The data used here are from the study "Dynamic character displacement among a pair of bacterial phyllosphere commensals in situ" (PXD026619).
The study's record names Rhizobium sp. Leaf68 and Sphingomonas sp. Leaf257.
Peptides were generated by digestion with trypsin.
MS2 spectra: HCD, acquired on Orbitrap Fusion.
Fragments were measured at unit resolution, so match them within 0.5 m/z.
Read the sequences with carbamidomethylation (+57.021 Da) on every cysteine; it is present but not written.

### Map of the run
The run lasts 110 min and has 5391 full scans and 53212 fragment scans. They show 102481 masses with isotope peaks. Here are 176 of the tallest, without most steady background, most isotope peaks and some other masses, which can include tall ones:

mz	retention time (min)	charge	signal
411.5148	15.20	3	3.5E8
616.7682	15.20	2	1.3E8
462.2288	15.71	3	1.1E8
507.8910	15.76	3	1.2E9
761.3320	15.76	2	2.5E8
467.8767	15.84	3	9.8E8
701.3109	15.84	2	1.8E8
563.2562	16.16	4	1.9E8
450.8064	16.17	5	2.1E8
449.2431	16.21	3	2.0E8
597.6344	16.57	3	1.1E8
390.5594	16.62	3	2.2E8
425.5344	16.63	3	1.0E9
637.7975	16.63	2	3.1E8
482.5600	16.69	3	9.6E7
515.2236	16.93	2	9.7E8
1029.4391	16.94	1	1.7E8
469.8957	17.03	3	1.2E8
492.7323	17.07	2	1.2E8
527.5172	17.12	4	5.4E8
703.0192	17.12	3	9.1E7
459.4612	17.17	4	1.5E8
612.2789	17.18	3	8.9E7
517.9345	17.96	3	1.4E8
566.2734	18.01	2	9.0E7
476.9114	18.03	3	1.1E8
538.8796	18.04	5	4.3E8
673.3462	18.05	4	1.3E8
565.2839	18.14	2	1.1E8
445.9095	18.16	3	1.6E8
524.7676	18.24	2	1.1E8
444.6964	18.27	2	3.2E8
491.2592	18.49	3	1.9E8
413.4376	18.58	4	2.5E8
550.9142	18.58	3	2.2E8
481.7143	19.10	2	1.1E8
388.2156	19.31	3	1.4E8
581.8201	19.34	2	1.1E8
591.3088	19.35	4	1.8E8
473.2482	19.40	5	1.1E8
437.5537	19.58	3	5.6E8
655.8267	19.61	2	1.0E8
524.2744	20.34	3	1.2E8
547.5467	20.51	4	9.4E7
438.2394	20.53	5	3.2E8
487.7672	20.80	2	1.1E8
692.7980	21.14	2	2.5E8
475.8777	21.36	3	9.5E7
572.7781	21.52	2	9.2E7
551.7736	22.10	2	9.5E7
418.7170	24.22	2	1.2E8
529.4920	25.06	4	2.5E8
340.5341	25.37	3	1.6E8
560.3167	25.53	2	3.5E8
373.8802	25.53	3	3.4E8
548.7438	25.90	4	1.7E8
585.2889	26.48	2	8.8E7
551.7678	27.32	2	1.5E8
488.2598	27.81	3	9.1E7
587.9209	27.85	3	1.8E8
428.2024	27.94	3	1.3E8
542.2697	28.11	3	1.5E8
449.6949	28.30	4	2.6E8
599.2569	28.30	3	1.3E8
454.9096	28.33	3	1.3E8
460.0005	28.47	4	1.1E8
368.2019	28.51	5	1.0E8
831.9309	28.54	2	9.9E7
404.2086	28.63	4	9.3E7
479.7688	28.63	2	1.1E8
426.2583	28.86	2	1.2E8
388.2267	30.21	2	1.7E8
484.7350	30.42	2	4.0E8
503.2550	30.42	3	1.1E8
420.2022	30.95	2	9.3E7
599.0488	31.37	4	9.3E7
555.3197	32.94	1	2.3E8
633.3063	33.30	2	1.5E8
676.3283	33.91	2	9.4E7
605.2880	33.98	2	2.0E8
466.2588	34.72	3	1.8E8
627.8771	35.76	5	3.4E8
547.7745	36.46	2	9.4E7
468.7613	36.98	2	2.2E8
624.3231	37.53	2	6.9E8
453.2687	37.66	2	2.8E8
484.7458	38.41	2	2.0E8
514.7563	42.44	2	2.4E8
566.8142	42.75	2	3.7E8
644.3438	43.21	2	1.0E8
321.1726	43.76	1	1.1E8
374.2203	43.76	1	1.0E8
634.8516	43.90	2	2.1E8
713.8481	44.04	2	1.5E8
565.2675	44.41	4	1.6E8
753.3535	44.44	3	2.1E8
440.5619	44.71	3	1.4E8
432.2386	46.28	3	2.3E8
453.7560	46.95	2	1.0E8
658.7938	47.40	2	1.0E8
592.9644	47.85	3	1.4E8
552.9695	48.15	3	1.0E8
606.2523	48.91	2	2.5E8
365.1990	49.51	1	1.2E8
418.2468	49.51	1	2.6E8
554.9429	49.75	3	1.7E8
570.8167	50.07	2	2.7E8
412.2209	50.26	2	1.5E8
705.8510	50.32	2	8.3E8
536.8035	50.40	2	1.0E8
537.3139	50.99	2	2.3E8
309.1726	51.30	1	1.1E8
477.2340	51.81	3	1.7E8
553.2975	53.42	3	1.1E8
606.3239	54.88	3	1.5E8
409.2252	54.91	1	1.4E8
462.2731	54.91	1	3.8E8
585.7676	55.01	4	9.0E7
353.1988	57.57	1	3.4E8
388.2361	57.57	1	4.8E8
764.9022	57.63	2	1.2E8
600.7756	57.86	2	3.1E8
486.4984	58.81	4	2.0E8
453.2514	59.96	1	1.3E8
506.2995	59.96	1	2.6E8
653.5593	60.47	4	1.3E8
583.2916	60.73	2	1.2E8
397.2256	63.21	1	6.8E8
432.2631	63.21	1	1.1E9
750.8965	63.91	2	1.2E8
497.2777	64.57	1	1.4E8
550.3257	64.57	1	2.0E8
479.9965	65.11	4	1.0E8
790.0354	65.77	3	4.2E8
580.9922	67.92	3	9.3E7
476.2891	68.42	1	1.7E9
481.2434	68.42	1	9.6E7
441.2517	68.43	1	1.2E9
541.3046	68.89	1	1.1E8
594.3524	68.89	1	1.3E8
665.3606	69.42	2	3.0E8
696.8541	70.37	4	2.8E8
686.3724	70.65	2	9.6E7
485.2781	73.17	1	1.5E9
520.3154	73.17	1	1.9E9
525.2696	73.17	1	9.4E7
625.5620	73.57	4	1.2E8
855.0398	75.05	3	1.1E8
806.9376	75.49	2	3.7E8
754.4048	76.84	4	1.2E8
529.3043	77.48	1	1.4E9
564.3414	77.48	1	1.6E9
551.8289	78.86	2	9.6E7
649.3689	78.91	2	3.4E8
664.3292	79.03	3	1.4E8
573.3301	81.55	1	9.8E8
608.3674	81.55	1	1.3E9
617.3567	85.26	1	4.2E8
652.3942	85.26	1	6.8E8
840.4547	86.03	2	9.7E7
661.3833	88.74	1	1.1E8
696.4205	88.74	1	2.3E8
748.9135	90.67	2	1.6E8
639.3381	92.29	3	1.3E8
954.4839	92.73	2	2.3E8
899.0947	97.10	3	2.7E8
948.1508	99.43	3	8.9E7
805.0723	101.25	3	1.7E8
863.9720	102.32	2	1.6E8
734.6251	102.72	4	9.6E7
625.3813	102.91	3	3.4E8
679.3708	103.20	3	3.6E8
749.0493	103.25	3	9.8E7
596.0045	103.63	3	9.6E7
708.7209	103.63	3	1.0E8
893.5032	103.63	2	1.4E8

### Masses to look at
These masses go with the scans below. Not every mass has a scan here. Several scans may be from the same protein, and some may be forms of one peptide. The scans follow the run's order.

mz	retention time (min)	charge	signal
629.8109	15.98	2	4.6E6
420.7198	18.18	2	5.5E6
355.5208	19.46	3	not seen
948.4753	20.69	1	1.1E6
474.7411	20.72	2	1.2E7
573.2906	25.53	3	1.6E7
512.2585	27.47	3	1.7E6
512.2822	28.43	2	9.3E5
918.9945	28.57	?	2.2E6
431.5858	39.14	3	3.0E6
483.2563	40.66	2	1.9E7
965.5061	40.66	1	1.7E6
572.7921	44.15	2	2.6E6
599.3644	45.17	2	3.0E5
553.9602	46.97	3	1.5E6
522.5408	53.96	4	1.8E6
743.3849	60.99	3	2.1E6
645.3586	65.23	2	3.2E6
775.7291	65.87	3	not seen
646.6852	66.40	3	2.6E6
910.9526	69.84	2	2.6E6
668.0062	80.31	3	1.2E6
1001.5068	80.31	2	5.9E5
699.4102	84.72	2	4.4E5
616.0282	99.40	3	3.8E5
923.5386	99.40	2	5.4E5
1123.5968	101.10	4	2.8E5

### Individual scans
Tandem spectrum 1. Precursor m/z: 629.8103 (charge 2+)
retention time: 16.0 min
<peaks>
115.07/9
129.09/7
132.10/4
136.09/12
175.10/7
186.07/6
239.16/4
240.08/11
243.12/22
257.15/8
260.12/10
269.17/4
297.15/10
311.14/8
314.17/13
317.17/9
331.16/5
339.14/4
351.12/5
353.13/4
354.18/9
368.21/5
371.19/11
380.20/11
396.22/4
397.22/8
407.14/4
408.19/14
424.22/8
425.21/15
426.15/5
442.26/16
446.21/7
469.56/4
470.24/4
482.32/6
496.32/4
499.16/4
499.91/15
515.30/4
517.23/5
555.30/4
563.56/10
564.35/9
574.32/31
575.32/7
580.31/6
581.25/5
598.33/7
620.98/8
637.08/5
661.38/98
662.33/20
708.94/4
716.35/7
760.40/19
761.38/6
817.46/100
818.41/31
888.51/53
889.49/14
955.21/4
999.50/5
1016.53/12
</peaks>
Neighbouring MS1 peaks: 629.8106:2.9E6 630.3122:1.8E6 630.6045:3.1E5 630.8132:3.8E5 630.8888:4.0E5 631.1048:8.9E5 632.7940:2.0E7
Suggested sequence: GGQQAGVSGAEAAR
Estimated probability: 99%
Protein: HlyD family secretion protein (N4G62_03780, A0ABU5LMJ3, Sphingomonas sanguinis)
Assignments: b2 = 115.07; y1 = 175.10; b3 = 243.12; y3 = 317.17; y7 2+ = 331.16; b4-H2O = 353.13; b4-NH3 = 354.18; b4 = 371.19; b5-H2O = 424.22; b5-NH3 = 425.21; b5-NH3 isotope = 426.15; b5 = 442.26; y4 = 446.21; b6-NH3 = 482.32; b6 = 499.16; y11-H2O 2+ = 499.91; y5 = 517.23; y6 = 574.32; y6 isotope = 575.32; b7-H2O = 580.31; b7 = 598.33; parent-H2O 2+ = 620.98; y7 = 661.38; y7 isotope = 662.33; y8 = 760.40; y8 isotope = 761.38; y9 = 817.46; y9 isotope = 818.41; y10 = 888.51; y10 isotope = 889.49; y11-NH3 = 999.50; y11 = 1016.53

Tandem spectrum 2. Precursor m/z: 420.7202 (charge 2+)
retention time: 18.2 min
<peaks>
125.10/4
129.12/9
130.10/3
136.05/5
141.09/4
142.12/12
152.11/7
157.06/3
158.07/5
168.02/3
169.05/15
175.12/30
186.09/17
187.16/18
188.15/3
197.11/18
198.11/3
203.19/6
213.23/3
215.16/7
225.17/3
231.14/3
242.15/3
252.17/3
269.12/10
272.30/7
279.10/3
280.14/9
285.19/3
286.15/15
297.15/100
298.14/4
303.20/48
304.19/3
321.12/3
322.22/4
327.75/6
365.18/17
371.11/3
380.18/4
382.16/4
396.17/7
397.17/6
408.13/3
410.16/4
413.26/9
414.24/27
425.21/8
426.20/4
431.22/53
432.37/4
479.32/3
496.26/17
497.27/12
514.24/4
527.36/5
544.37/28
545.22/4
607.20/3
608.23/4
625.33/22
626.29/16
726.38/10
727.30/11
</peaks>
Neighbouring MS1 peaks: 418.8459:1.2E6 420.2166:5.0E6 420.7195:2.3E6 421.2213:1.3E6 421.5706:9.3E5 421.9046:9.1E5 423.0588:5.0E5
Suggested sequence: (-17.03)-QGQLQQR
Estimated probability: 99%
Protein: Uncharacterized protein (N4G62_17800, A0ABU5LVZ1, Sphingomonas sanguinis)
Assignments: a2 = 141.09; b2-NH3 = 152.11; y1-NH3 = 158.07; b2 = 169.05; y1 = 175.12; a3 = 269.12; b3-H2O = 279.10; b3-NH3 = 280.14; y2-H2O = 285.19; y2-NH3 = 286.15; b3 = 297.15; y2 = 303.20; y6 2+ = 365.18; b4 = 410.16; y3-H2O = 413.26; y3-NH3 = 414.24; y3 = 431.22; y3 isotope = 432.37; y4-NH3 = 527.36; y4 = 544.37; y4 isotope = 545.22

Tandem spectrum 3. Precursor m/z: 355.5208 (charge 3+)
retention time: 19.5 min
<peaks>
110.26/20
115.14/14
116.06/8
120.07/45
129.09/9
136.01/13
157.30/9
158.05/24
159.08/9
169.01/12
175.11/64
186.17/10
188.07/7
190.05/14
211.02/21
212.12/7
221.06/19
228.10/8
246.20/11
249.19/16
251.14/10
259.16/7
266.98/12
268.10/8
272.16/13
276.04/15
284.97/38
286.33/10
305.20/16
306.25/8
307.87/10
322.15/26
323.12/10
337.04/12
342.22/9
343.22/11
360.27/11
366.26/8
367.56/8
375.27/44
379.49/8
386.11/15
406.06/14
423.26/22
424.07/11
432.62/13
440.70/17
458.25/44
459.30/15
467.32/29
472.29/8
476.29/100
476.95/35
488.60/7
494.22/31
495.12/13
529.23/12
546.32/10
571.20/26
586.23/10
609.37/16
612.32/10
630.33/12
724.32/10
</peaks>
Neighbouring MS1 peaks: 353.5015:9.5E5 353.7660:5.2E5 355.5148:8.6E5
Suggested sequence: IARDDATFR
Estimated probability: 99%
Protein: Methylcrotonoyl-CoA carboxylase (HKX05_08005, A0A7Y7QSR7, Sphingomonas sanguinis)
Assignments: F immonium = 120.07; y1-NH3 = 158.05; y1 = 175.11; b5 2+ = 286.33; y5 2+ or y2-NH3 = 305.20; y2 = 322.15; y3 = 423.26; y7 2+ = 440.70; y8 2+ = 476.29; y4 = 494.22; y4 isotope = 495.12; b5 = 571.20; y5 = 609.37; y6 = 724.32

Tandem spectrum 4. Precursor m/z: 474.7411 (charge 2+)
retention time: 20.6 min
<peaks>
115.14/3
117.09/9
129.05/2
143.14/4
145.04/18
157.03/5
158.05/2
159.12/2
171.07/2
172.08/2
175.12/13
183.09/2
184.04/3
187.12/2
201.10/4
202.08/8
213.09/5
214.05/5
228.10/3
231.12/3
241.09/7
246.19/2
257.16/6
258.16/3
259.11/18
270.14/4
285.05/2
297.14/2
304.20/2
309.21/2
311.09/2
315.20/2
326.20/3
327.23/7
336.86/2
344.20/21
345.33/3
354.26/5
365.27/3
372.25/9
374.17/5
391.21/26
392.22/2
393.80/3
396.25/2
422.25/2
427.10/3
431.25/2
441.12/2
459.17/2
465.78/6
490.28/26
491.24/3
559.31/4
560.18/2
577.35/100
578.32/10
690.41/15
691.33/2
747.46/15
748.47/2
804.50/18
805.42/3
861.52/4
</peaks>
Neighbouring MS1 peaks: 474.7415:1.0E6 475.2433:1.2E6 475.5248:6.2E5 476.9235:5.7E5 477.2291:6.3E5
Suggested sequence: SGGGLSVSER
Estimated probability: 99%
Protein: Uncharacterized protein (N4G62_17800, A0ABU5LVZ1, Sphingomonas sanguinis)
Assignments: a2 = 117.09; b2 = 145.04; y1 = 175.12; b3-H2O = 184.04; b3 = 202.08; a4 = 231.12; b4-H2O = 241.09; b4 = 259.11; y2 = 304.20; a5 = 344.20; b5-H2O = 354.26; b5 = 372.25; y3 = 391.21; y3 isotope = 392.22; parent-H2O 2+ = 465.78; y4 = 490.28; y4 isotope = 491.24; y5-H2O = 559.31; y5 = 577.35; y5 isotope = 578.32; y6 = 690.41; y6 isotope = 691.33; y7 = 747.46; y7 isotope = 748.47; y8 = 804.50; y8 isotope = 805.42; y9 = 861.52

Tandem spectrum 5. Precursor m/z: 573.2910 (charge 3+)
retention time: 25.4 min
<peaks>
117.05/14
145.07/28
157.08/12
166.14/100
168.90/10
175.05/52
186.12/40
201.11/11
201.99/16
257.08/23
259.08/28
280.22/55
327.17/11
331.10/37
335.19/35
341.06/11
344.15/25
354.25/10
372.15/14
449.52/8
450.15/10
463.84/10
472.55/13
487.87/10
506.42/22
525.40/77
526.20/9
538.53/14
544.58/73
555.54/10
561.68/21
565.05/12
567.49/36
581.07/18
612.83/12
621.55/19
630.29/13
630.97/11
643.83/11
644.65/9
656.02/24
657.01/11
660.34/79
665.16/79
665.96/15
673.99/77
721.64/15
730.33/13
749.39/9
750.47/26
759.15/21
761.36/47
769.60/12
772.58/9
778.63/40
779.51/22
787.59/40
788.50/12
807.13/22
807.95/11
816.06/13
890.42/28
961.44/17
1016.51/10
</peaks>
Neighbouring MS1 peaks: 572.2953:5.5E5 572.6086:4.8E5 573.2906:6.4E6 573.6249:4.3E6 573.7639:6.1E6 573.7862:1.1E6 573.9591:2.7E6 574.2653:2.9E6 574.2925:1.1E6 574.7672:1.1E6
Against scan 4, this peptide measures about 769.38 Da heavier. Recurring here: scan 4's b2, b3, b4, b5 and y1.
Suggested sequence: SGGGLSVSERNDLDRR
Estimated probability: 99%
Protein: Uncharacterized protein (N4G62_17800, A0ABU5LVZ1, Sphingomonas sanguinis)
Assignments: a2 = 117.05; b2 = 145.07; y1-H2O = 157.08; y2 2+ = 166.14; y1 = 175.05; b3 = 201.99; b4 = 259.08; y4 2+ = 280.22; y2 = 331.10; a5 = 344.15; b5 = 372.15; y11 3+ = 449.52; y13 3+ = 506.42; y14 3+ = 525.40; y15 3+ = 544.58; parent-H2O 3+ = 567.49; y9 2+ = 581.07; y10 2+ = 630.29; y11 2+ = 673.99; y12 2+ = 730.33; y13 2+ = 759.15; b15 2+ = 772.58; y14 2+ = 787.59; y15 2+ = 816.06

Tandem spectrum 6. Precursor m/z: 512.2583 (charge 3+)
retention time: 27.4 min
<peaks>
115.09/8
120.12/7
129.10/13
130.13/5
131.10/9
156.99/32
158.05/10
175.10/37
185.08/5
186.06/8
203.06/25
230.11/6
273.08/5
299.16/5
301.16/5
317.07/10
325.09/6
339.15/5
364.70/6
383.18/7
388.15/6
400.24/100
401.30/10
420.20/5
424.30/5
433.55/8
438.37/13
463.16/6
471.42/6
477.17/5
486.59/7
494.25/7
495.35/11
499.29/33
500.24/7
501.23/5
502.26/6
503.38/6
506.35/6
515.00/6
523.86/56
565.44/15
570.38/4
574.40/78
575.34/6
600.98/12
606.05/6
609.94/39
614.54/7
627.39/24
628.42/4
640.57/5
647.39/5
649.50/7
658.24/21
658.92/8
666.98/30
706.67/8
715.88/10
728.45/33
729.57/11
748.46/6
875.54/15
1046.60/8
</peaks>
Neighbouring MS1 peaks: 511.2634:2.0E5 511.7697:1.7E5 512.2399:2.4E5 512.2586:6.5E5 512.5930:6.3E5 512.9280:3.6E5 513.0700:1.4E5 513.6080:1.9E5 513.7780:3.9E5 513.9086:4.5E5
Suggested sequence: SDNATGNFTKVPQR
Estimated probability: 99%
Protein: HlyD family secretion protein (N4G62_03780, A0ABU5LMJ3, Sphingomonas sanguinis)
Assignments: F immonium = 120.12; y1 = 175.10; b2-H2O = 185.08; b2 = 203.06; b3-H2O = 299.16; b3 = 317.07; y6 2+ = 364.70; b4 = 388.15; y3 = 400.24; y3 isotope = 401.30; y7 2+ = 438.37; y8 2+ = 495.35; y4 = 499.29; y4 isotope = 500.24; y9 2+ = 523.86; y10-H2O 2+ = 565.44; y10 2+ = 574.40; y11-H2O 2+ = 600.98; y11 2+ = 609.94; y5 = 627.39; y5 isotope = 628.42; y12 2+ = 666.98; y6 = 728.45; y6 isotope = 729.57; y7 = 875.54; y9 = 1046.60

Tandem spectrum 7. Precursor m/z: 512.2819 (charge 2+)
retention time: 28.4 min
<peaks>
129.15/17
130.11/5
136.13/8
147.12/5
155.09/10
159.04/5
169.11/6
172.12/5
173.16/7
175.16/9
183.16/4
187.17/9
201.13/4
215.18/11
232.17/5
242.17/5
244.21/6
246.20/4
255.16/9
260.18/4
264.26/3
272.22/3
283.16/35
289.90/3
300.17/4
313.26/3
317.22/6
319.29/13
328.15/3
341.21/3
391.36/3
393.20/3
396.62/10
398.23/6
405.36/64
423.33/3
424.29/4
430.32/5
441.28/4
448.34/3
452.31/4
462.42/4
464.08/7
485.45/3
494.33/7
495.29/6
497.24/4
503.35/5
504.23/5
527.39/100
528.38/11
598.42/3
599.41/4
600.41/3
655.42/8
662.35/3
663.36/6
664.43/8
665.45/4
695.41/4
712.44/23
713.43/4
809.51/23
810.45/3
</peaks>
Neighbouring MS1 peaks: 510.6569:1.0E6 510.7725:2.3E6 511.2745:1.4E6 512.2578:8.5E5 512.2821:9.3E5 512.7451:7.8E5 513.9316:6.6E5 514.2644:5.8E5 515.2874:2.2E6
Suggested sequence: VDPGQPLAAR
Estimated probability: 99%
Protein: HlyD family secretion protein (N4G62_03780, A0ABU5LMJ3, Sphingomonas sanguinis)
Assignments: y1 = 175.16; a2 = 187.17; b2 = 215.18; y2 = 246.20; y3-NH3 = 300.17; y3 = 317.22; a4 = 341.21; y8 2+ = 405.36; y4 = 430.32; b5 = 497.24; y5 = 527.39; y5 isotope = 528.38; y6 = 655.42; y7-NH3 = 695.41; y7 = 712.44; y7 isotope = 713.43; y8 = 809.51; y8 isotope = 810.45

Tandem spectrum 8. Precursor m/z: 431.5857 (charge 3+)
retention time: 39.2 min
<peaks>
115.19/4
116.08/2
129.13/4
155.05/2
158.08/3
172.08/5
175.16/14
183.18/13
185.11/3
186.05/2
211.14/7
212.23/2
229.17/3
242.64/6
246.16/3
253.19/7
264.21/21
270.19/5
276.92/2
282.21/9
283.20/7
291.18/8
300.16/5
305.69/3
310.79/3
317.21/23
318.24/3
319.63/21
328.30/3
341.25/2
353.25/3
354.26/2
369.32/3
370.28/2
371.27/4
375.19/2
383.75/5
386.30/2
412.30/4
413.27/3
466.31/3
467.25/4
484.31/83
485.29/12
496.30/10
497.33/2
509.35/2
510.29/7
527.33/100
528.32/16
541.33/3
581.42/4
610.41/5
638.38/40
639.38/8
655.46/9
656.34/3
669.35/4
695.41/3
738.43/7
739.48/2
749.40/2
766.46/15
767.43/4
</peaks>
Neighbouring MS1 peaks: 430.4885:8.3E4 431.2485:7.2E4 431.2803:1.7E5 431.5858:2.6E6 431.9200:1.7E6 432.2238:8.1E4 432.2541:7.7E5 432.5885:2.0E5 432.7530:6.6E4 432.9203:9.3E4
Relative to scan 7, this peptide measures about 269.19 Da heavier. Shared peaks include that scan's y1, y2, y3, y5 and y6. Shifted by that mass: that scan's b2 to 484.31 (b4 here), b5 to 766.46 (b7 here).
Suggested sequence: IRVDPGQPLAAR
Estimated probability: 99%
Protein: HlyD family secretion protein (N4G62_03780, A0ABU5LMJ3, Sphingomonas sanguinis)
Assignments: y1-NH3 = 158.08; y1 = 175.16; y2-NH3 = 229.17; y2 = 246.16; b2-NH3 = 253.19; y5 2+ = 264.21; b2 = 270.19; b5-H2O 2+ = 282.21; b5 2+ = 291.18; y3-NH3 = 300.16; y3 = 317.21; b6 2+ = 319.63; y6 2+ = 328.30; b3 = 369.32; b7 2+ = 383.75; y4-H2O = 412.30; b4-H2O = 466.31; b4-NH3 = 467.25; b4 = 484.31; b4 isotope = 485.29; y5-H2O = 509.35; y5-NH3 = 510.29; y5 = 527.33; y5 isotope = 528.32; b6 = 638.38; b6 isotope = 639.38; y6 = 655.46; y6 isotope = 656.34; b7 = 766.46; b7 isotope = 767.43

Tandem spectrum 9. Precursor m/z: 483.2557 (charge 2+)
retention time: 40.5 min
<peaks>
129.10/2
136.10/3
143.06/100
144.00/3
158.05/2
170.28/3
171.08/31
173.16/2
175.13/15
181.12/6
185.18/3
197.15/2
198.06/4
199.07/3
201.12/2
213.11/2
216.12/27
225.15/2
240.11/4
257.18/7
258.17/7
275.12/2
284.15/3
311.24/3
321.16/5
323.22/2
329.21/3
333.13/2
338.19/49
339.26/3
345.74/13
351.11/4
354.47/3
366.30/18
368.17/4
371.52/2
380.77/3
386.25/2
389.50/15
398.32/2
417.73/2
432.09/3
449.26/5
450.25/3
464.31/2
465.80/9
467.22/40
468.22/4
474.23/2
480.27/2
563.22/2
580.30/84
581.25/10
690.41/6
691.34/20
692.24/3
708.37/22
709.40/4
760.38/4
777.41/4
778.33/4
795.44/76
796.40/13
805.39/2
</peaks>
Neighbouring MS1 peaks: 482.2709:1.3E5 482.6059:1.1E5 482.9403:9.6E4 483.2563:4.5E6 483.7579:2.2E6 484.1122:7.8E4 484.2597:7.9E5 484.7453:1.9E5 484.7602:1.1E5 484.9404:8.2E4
Suggested sequence: GLSQLEYR
Estimated probability: 99%
Protein: Uncharacterized protein (N4G62_17800, A0ABU5LVZ1, Sphingomonas sanguinis)
Assignments: Y immonium = 136.10; a2 = 143.06; y1-NH3 = 158.05; b2 = 171.08; y1 = 175.13; b3-H2O = 240.11; b3 = 258.17; y2-NH3 = 321.16; y2 = 338.19; y5-H2O 2+ = 345.74; b4-H2O = 368.17; b4 = 386.25; y3-H2O = 449.26; y3 = 467.22; y3 isotope = 468.22; y4 = 580.30; y4 isotope = 581.25; y5-H2O = 690.41; y5-NH3 = 691.34; y5-NH3 isotope = 692.24; y5 = 708.37; y5 isotope = 709.40; y6-H2O = 777.41; y6 = 795.44; y6 isotope = 796.40

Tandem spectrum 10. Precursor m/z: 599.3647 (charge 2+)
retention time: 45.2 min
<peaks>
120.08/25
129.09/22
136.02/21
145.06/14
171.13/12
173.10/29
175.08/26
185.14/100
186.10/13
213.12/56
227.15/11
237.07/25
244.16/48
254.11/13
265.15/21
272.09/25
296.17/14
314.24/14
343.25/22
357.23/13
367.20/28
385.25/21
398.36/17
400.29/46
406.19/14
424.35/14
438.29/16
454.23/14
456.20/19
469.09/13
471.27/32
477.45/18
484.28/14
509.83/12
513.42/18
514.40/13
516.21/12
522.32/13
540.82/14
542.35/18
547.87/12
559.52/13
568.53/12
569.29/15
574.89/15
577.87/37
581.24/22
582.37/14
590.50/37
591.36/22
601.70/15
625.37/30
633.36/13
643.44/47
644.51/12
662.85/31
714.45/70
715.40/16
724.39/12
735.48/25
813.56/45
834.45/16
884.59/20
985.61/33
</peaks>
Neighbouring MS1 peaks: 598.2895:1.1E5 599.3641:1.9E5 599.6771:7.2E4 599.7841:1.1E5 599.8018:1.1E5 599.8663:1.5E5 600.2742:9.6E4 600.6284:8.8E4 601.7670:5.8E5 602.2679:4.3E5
Suggested sequence: LVTAVATAQVPK
Estimated probability: 99%
Protein: Methylcrotonoyl-CoA carboxylase (HKX05_08005, A0A7Y7QSR7, Sphingomonas sanguinis)
Assignments: y1-H2O = 129.09; a2 = 185.14; b2 = 213.12; y2-NH3 = 227.15; y2 = 244.16; b3-H2O = 296.17; b3 = 314.24; y3 = 343.25; a4 = 357.23; b4-H2O = 367.20; b4 = 385.25; y4 = 471.27; b5 = 484.28; y5 = 542.35; parent-H2O 2+ = 590.50; y6-H2O = 625.37; y6 = 643.44; y6 isotope = 644.51; y7 = 714.45; y7 isotope = 715.40; y8 = 813.56; y9 = 884.59; y10 = 985.61

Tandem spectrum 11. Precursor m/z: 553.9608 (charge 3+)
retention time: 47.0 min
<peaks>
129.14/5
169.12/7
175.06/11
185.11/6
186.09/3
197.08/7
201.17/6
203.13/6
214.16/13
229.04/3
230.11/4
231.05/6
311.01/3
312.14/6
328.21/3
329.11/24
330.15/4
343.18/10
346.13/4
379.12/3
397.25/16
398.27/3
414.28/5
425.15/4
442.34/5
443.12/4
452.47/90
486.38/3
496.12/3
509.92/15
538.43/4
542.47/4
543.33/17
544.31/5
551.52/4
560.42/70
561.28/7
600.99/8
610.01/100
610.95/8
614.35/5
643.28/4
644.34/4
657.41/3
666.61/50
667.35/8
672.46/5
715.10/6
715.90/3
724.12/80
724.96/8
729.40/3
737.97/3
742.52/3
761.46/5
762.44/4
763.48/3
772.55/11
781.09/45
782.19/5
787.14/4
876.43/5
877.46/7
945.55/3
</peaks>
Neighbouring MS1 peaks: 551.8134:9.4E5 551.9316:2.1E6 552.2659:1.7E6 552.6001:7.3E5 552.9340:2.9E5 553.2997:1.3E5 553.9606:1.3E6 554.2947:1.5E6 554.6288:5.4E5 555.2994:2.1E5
Suggested sequence: VNDLVTDGSVSLRER
Estimated probability: 99%
Protein: HlyD family secretion protein (N4G62_03780, A0ABU5LMJ3, Sphingomonas sanguinis)
Assignments: y1 = 175.06; b2-NH3 = 197.08; b2 = 214.16; b3 = 329.11; b4-NH3 = 425.15; y8 2+ = 452.47; y9 2+ = 509.92; y10 2+ = 560.42; y11 2+ = 610.01; y12 2+ = 666.61; y13 2+ = 724.12; y14 2+ = 781.09

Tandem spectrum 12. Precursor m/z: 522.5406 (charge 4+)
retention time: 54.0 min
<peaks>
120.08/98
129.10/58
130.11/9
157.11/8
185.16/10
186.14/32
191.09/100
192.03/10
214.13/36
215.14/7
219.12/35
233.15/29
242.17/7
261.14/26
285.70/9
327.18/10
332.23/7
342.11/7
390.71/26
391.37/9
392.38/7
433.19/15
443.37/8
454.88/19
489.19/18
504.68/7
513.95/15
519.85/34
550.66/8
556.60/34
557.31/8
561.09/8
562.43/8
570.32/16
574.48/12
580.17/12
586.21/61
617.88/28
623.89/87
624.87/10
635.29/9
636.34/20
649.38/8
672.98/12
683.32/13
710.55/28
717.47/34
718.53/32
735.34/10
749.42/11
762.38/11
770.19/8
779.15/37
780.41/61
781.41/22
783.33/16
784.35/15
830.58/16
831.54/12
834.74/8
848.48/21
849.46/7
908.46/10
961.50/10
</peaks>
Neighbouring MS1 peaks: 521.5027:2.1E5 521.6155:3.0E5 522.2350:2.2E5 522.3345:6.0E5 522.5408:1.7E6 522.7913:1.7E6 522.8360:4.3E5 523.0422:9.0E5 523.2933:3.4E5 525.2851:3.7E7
Suggested sequence: unknown

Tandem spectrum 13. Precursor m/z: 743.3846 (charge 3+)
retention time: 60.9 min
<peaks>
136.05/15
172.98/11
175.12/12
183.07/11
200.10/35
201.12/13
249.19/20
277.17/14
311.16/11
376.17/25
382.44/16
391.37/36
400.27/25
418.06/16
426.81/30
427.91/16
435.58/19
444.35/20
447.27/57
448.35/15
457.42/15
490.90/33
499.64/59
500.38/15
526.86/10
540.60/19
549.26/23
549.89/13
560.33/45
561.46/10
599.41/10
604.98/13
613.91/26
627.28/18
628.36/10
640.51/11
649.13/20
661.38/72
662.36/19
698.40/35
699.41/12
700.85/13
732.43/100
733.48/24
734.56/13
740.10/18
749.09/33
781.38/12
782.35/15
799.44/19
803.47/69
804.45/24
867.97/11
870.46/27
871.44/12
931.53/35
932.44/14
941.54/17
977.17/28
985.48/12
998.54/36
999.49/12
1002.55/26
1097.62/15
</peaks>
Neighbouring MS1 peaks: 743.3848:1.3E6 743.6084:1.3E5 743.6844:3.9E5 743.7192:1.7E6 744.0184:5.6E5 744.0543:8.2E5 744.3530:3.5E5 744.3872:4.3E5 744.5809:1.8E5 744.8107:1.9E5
Suggested sequence: no confident match

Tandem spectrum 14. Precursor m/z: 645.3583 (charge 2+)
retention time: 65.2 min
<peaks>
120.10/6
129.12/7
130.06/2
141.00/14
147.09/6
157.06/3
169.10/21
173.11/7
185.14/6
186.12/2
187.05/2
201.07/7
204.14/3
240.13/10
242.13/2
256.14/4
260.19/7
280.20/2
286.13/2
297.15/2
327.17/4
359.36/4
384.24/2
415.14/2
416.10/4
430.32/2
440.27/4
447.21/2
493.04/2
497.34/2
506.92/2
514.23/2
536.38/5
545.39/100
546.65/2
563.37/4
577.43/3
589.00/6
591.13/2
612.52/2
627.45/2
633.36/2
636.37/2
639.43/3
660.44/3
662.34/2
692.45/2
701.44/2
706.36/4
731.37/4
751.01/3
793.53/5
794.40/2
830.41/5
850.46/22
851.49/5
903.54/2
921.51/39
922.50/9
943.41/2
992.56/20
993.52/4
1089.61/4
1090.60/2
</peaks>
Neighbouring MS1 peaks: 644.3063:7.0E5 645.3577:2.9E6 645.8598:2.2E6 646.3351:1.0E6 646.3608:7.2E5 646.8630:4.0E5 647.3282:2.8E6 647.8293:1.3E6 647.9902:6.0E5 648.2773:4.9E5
Suggested sequence: ISPAAGSEFAVLK
Estimated probability: 99%
Protein: HlyD family secretion protein (N4G62_03780, A0ABU5LMJ3, Sphingomonas sanguinis)
Assignments: F immonium = 120.10; y1-H2O = 129.12; y1 = 147.09; a2 = 173.11; b2 = 201.07; y2 = 260.19; b3-H2O = 280.20; y3 = 359.36; y4 = 430.32; b5 = 440.27; b6 = 497.34; y11 2+ = 545.39; y5 = 577.43; y12 2+ = 589.00; y6 = 706.36; y7 = 793.53; y7 isotope = 794.40; y8 = 850.46; y8 isotope = 851.49; y9 = 921.51; y9 isotope = 922.50; y10 = 992.56; y10 isotope = 993.52; y11 = 1089.61; y11 isotope = 1090.60

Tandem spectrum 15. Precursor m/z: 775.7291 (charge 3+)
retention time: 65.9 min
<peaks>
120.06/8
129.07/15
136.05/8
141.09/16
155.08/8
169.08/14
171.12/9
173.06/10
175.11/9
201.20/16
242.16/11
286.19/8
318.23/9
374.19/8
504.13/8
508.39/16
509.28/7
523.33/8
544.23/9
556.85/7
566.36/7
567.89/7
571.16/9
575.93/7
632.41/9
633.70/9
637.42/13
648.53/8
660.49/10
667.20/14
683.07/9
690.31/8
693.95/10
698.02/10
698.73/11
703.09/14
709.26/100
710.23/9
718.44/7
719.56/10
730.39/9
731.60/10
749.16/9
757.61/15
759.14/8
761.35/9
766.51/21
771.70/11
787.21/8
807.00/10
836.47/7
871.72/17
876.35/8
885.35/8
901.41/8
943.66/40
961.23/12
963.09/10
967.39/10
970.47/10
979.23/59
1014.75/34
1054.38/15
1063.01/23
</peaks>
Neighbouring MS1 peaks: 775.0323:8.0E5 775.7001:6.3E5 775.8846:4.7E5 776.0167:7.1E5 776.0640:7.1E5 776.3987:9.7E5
Suggested sequence: ISPAAGSEFAVLKSDNATGNFTK
Estimated probability: 99%
Protein: HlyD family secretion protein (N4G62_03780, A0ABU5LMJ3, Sphingomonas sanguinis)
Assignments: F immonium = 120.06; y1-H2O = 129.07; a2 = 173.06; b2 = 201.20; y12 2+ = 648.53; y6 = 667.20; y13 2+ = 698.02; y21 3+ = 709.26; y15 2+ = 807.00; y16 2+ or b18-H2O 2+ = 871.72; y18 2+ = 943.66; y9 = 967.39; y19 2+ = 979.23; y20 2+ = 1014.75; y10 = 1054.38; y21 2+ = 1063.01

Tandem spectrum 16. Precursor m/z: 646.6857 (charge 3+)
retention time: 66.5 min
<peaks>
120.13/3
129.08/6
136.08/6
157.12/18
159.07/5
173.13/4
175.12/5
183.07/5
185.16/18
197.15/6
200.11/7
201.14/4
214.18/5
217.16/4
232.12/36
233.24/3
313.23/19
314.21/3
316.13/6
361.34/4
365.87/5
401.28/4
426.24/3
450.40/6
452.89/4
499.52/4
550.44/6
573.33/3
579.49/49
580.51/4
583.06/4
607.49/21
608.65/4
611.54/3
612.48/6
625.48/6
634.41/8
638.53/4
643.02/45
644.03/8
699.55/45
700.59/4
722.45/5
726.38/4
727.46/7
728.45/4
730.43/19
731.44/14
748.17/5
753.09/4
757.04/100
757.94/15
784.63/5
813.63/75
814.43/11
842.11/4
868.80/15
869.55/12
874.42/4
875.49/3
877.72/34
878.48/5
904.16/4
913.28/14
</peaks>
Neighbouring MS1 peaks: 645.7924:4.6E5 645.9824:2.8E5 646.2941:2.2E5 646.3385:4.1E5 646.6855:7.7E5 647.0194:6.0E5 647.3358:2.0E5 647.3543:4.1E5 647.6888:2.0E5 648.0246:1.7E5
Suggested sequence: LAQIDLANTVVRAPEN(+0.98)GR
Estimated probability: 99%
Protein: a variant or close relative of HlyD family secretion protein (N4G62_03780, A0ABU5LMJ3, Sphingomonas sanguinis)
Assignments: a2 or y1-H2O = 157.12; y1 = 175.12; b2 = 185.16; y2 = 232.12; b3 = 313.23; b4 = 426.24; y10 2+ = 550.44; y5 = 573.33; y11 2+ = 607.49; y12 2+ = 643.02; y13 2+ = 699.55; y14 2+ = 757.04; y15 2+ = 813.63; y16-H2O 2+ or y16-NH3 2+ = 868.80; y16 2+ = 877.72; y17 2+ = 913.28

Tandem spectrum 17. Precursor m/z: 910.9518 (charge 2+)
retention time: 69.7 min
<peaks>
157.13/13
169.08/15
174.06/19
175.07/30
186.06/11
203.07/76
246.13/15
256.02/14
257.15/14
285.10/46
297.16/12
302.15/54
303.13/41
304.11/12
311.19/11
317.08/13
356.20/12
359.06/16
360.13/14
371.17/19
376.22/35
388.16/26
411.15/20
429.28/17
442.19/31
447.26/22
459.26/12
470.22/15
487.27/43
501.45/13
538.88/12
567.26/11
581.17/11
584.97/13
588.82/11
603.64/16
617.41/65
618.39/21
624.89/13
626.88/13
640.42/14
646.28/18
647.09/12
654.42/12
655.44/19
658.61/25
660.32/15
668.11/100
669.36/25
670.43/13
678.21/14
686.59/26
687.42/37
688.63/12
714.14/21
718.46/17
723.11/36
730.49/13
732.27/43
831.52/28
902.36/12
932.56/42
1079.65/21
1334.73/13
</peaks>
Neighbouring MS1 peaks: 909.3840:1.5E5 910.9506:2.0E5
Suggested sequence: MAVGQPASFTVDGLSNAR
Estimated probability: 99%
Protein: HlyD family secretion protein (N4G62_03780, A0ABU5LMJ3, Sphingomonas sanguinis)
Assignments: y1-H2O = 157.13; y1 or a2 = 175.07; b2 = 203.07; y2 = 246.13; b3 = 302.15; b4 = 359.06; y4-H2O = 429.28; y4 = 447.26; a5 = 459.26; b5-NH3 = 470.22; b5 = 487.27; b6-NH3 = 567.26; y6 = 617.41; y6 isotope = 618.39; b7 = 655.44; y13 2+ = 668.11; y7 = 732.27; y8 = 831.52; y9 = 932.56; y10 = 1079.65; y13 = 1334.73

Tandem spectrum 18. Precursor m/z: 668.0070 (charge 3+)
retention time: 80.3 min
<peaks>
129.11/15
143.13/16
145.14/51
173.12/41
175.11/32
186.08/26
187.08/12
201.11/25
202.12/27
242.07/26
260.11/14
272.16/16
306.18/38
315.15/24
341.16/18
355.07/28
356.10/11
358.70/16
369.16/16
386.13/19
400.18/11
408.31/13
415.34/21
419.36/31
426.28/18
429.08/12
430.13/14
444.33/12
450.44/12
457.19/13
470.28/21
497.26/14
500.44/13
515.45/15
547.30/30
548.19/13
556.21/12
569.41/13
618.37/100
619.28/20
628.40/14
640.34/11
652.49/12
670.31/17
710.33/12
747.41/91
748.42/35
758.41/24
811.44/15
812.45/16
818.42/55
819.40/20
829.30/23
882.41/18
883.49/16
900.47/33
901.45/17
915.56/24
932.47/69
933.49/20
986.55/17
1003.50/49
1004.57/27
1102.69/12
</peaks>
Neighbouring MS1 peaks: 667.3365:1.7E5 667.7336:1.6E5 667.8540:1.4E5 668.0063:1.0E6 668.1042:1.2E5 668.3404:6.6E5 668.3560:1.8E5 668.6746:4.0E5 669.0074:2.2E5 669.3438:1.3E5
Suggested sequence: TASLAAQDAAVANAEAQLMR
Estimated probability: 99%
Protein: HlyD family secretion protein (N4G62_03780, A0ABU5LMJ3, Sphingomonas sanguinis)
Assignments: a2 = 145.14; b2 = 173.12; y1 = 175.11; b3 = 260.11; y2 = 306.18; y3 = 419.36; b5-H2O = 426.28; b5 = 444.33; b6-H2O = 497.26; b11 2+ = 500.44; b6 = 515.45; y4 = 547.30; y4 isotope = 548.19; y5 = 618.37; y5 isotope = 619.28; b14 2+ = 628.40; y6 = 747.41; y6 isotope = 748.42; b8 = 758.41; b9-H2O = 811.44; y7 = 818.42; y7 isotope = 819.40; b10-H2O = 882.41; b10 = 900.47; b10 isotope = 901.45; y18 2+ = 915.56; y8 = 932.47; y8 isotope = 933.49; y9 = 1003.50; y9 isotope = 1004.57; y10 = 1102.69

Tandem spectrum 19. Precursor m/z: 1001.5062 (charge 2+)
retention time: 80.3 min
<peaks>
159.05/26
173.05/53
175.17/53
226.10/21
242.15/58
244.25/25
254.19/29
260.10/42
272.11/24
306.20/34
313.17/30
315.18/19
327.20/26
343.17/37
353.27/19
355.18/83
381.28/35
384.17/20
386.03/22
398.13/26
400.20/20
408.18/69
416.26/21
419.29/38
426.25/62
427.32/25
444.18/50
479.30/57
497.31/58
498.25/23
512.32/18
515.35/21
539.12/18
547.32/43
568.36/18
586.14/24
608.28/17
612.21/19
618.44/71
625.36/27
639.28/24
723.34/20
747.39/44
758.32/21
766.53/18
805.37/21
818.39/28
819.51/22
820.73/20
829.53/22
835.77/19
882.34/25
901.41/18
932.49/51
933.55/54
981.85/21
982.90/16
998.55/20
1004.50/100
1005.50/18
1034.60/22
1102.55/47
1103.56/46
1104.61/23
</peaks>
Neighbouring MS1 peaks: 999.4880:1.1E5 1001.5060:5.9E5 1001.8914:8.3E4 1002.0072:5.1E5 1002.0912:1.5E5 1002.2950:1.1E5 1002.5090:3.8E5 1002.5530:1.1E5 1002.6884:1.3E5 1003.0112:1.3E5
The same neutral mass as scan 18, at another charge and at about the same time. Shared peaks include that scan's y2, y3, y4, y5, y6, y7, y8 and y10.
Suggested sequence: TASLAAQDAAVANAEAQLMR
Estimated probability: 99%
Protein: HlyD family secretion protein (N4G62_03780, A0ABU5LMJ3, Sphingomonas sanguinis)
Assignments: b2 = 173.05; y1 = 175.17; b3-H2O = 242.15; b3 = 260.10; y2 = 306.20; b4-H2O = 355.18; a5 = 416.26; y3 = 419.29; b5-H2O = 426.25; b5-H2O isotope = 427.32; b5 = 444.18; b6-H2O = 497.31; b6-H2O isotope = 498.25; b6 = 515.35; y4 = 547.32; y5 = 618.44; b7-H2O = 625.36; y6 = 747.39; b8 = 758.32; y7 = 818.39; b9 = 829.53; b10-H2O = 882.34; y8 = 932.49; y10 = 1102.55

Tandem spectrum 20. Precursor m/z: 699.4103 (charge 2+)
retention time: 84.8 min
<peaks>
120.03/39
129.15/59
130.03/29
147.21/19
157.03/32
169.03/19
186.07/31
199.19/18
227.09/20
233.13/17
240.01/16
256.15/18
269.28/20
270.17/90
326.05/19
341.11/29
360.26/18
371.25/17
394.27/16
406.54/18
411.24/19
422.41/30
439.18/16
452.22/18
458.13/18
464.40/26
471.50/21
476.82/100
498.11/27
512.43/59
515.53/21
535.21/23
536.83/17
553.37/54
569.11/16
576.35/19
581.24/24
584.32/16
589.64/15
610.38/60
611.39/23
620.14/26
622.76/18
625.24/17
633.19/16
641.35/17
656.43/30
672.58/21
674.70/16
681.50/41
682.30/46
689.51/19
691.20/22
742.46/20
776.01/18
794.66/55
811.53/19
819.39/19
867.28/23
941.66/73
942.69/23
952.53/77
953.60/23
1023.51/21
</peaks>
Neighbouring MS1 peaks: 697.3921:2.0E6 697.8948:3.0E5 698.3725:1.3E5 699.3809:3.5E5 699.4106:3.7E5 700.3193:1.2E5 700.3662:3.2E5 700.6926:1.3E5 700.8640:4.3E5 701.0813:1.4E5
Suggested sequence: GQGTIFLAGPPLVK
Estimated probability: 98%
Protein: Methylcrotonoyl-CoA carboxylase (HKX05_08005, A0A7Y7QSR7, Sphingomonas sanguinis)
Assignments: F immonium = 120.03; y1-H2O = 129.15; y1 = 147.21; b2-NH3 = 169.03; b2 = 186.07; y9 2+ = 471.50; y5 = 553.37; a6 = 576.35; y6 = 610.38; y6 isotope = 611.39; y7 = 681.50; y8 = 794.66; y9 = 941.66

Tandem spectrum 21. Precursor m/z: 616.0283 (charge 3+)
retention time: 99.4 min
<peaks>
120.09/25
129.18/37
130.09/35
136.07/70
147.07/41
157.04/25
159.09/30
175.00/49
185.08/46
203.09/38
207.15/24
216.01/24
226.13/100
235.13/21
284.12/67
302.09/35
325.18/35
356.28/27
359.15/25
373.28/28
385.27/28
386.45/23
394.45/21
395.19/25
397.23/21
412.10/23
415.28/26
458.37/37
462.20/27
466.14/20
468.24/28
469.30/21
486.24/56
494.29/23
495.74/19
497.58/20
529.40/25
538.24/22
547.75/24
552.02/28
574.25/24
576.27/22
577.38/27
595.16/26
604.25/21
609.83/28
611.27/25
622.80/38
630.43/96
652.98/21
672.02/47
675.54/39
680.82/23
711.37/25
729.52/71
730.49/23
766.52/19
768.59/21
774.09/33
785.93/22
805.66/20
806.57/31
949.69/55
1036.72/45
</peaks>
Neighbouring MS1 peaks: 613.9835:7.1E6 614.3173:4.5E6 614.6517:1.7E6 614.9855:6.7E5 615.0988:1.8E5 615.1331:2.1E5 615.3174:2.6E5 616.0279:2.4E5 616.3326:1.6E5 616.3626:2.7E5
Suggested sequence: TTVIAPQVSGYVTAVLVK
Estimated probability: 99%
Protein: HlyD family secretion protein (N4G62_03780, A0ABU5LMJ3, Sphingomonas sanguinis)
Assignments: y1-H2O = 129.18; Y immonium = 136.07; y1 = 147.07; a2 = 175.00; b2-H2O = 185.08; b2 = 203.09; b3 = 302.09; y3 = 359.15; b4-H2O = 397.23; b4 = 415.28; y4 = 458.37; b5-H2O = 468.24; b5 = 486.24; y5 = 529.40; y6 = 630.43; y13 2+ = 680.82; b7 = 711.37; y7 = 729.52; y7 isotope = 730.49; y9 = 949.69; y10 = 1036.72

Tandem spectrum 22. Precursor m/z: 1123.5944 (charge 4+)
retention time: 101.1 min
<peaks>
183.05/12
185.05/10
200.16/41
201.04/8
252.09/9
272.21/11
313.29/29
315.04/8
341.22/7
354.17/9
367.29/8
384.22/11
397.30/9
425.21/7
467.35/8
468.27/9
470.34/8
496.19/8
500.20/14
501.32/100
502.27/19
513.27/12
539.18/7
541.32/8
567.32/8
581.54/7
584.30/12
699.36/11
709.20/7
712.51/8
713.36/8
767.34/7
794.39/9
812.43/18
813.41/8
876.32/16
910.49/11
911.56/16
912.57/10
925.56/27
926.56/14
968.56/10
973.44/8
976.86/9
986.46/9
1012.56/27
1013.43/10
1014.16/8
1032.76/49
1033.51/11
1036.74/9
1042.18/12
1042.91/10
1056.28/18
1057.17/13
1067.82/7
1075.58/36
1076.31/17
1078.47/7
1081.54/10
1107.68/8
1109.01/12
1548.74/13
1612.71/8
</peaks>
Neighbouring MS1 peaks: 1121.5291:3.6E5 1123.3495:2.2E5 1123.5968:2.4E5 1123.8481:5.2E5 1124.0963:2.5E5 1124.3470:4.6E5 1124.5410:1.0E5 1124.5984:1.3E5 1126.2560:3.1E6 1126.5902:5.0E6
Suggested sequence: AQLAEADLVGLSVGAPATVTPVGGDKSFKGEVWQVSPVIDPQTR as its M+1 isotope
Estimated probability: 90%
Assignments: b2-NH3 = 183.05; b2 = 200.16; b3 = 313.29; b4-NH3 = 367.29; b4 = 384.22; b5-NH3 = 496.19; y4 = 501.32; y4 isotope = 502.27; b5 = 513.27; b11 2+ = 541.32; b6-NH3 = 567.32; b6 = 584.30; b7 = 699.36; y6-NH3 = 712.51; y12 2+ = 713.36; b8-H2O = 794.39; b8 = 812.43; b8 isotope = 813.41; y24 3+ = 876.32; b9 = 911.56; b9 isotope = 912.57; y8 = 925.56; y8 isotope = 926.56; b10 = 968.56; y27 3+ = 976.86; y9 = 1012.56; y9 isotope = 1013.43; y29 3+ = 1032.76; y30 3+ = 1056.28; y31 3+ = 1075.58; b11 = 1081.54; y29 2+ = 1548.74; y31 2+ = 1612.71

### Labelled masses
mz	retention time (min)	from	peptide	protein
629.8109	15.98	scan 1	GGQQAGVSGAEAAR	HlyD family secretion protein (A0ABU5LMJ3)
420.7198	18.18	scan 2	(-17.03)-QGQLQQR	Uncharacterized protein (A0ABU5LVZ1)
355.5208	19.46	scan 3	IARDDATFR	Methylcrotonoyl-CoA carboxylase (A0A7Y7QSR7)
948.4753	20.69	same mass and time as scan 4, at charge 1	SGGGLSVSER	Uncharacterized protein (A0ABU5LVZ1)
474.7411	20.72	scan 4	SGGGLSVSER	Uncharacterized protein (A0ABU5LVZ1)
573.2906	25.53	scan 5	SGGGLSVSERNDLDRR	Uncharacterized protein (A0ABU5LVZ1)
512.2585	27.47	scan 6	SDNATGNFTKVPQR	HlyD family secretion protein (A0ABU5LMJ3)
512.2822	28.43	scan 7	VDPGQPLAAR	HlyD family secretion protein (A0ABU5LMJ3)
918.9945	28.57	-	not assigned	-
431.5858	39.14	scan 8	IRVDPGQPLAAR	HlyD family secretion protein (A0ABU5LMJ3)
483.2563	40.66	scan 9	GLSQLEYR	Uncharacterized protein (A0ABU5LVZ1)
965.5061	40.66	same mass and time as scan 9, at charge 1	GLSQLEYR	Uncharacterized protein (A0ABU5LVZ1)
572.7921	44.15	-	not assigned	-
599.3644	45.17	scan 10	LVTAVATAQVPK	Methylcrotonoyl-CoA carboxylase (A0A7Y7QSR7)
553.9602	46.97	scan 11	VNDLVTDGSVSLRER	HlyD family secretion protein (A0ABU5LMJ3)
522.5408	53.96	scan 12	not assigned	-
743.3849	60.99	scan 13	not assigned	-
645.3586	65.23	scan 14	ISPAAGSEFAVLK	HlyD family secretion protein (A0ABU5LMJ3)
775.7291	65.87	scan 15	ISPAAGSEFAVLKSDNATGNFTK	HlyD family secretion protein (A0ABU5LMJ3)
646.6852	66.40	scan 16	LAQIDLANTVVRAPEN(+0.98)GR	a variant or close relative of HlyD family secretion protein (A0ABU5LMJ3)
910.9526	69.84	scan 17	MAVGQPASFTVDGLSNAR	HlyD family secretion protein (A0ABU5LMJ3)
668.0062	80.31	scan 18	TASLAAQDAAVANAEAQLMR	HlyD family secretion protein (A0ABU5LMJ3)
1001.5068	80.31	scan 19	TASLAAQDAAVANAEAQLMR	HlyD family secretion protein (A0ABU5LMJ3)
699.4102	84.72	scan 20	GQGTIFLAGPPLVK	Methylcrotonoyl-CoA carboxylase (A0A7Y7QSR7)
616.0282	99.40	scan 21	TTVIAPQVSGYVTAVLVK	HlyD family secretion protein (A0ABU5LMJ3)
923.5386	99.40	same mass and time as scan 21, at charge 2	TTVIAPQVSGYVTAVLVK	HlyD family secretion protein (A0ABU5LMJ3)
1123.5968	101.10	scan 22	AQLAEADLVGLSVGAPATVTPVGGDKSFKGEVWQVSPVIDPQTR as its M+1 isotope	-

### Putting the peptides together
- Scans 1, 6, 7, 8, 11, 14, 15, 16, 17, 18, 19 and 21: 11 peptides of HlyD family secretion protein (N4G62_03780, A0ABU5LMJ3, Sphingomonas sanguinis) or of its close relatives.
- Scans 2, 4, 5 and 9: 4 peptides of Uncharacterized protein (N4G62_17800, A0ABU5LVZ1, Sphingomonas sanguinis). These scans cover residues 32-38, 62-69 and 73-88 of its 107 residues.
- Scans 3, 10 and 20: 3 peptides of Methylcrotonoyl-CoA carboxylase (HKX05_08005, A0A7Y7QSR7, Sphingomonas sanguinis). These scans cover residues 10-18, 209-222 and 399-410 of its 533 residues.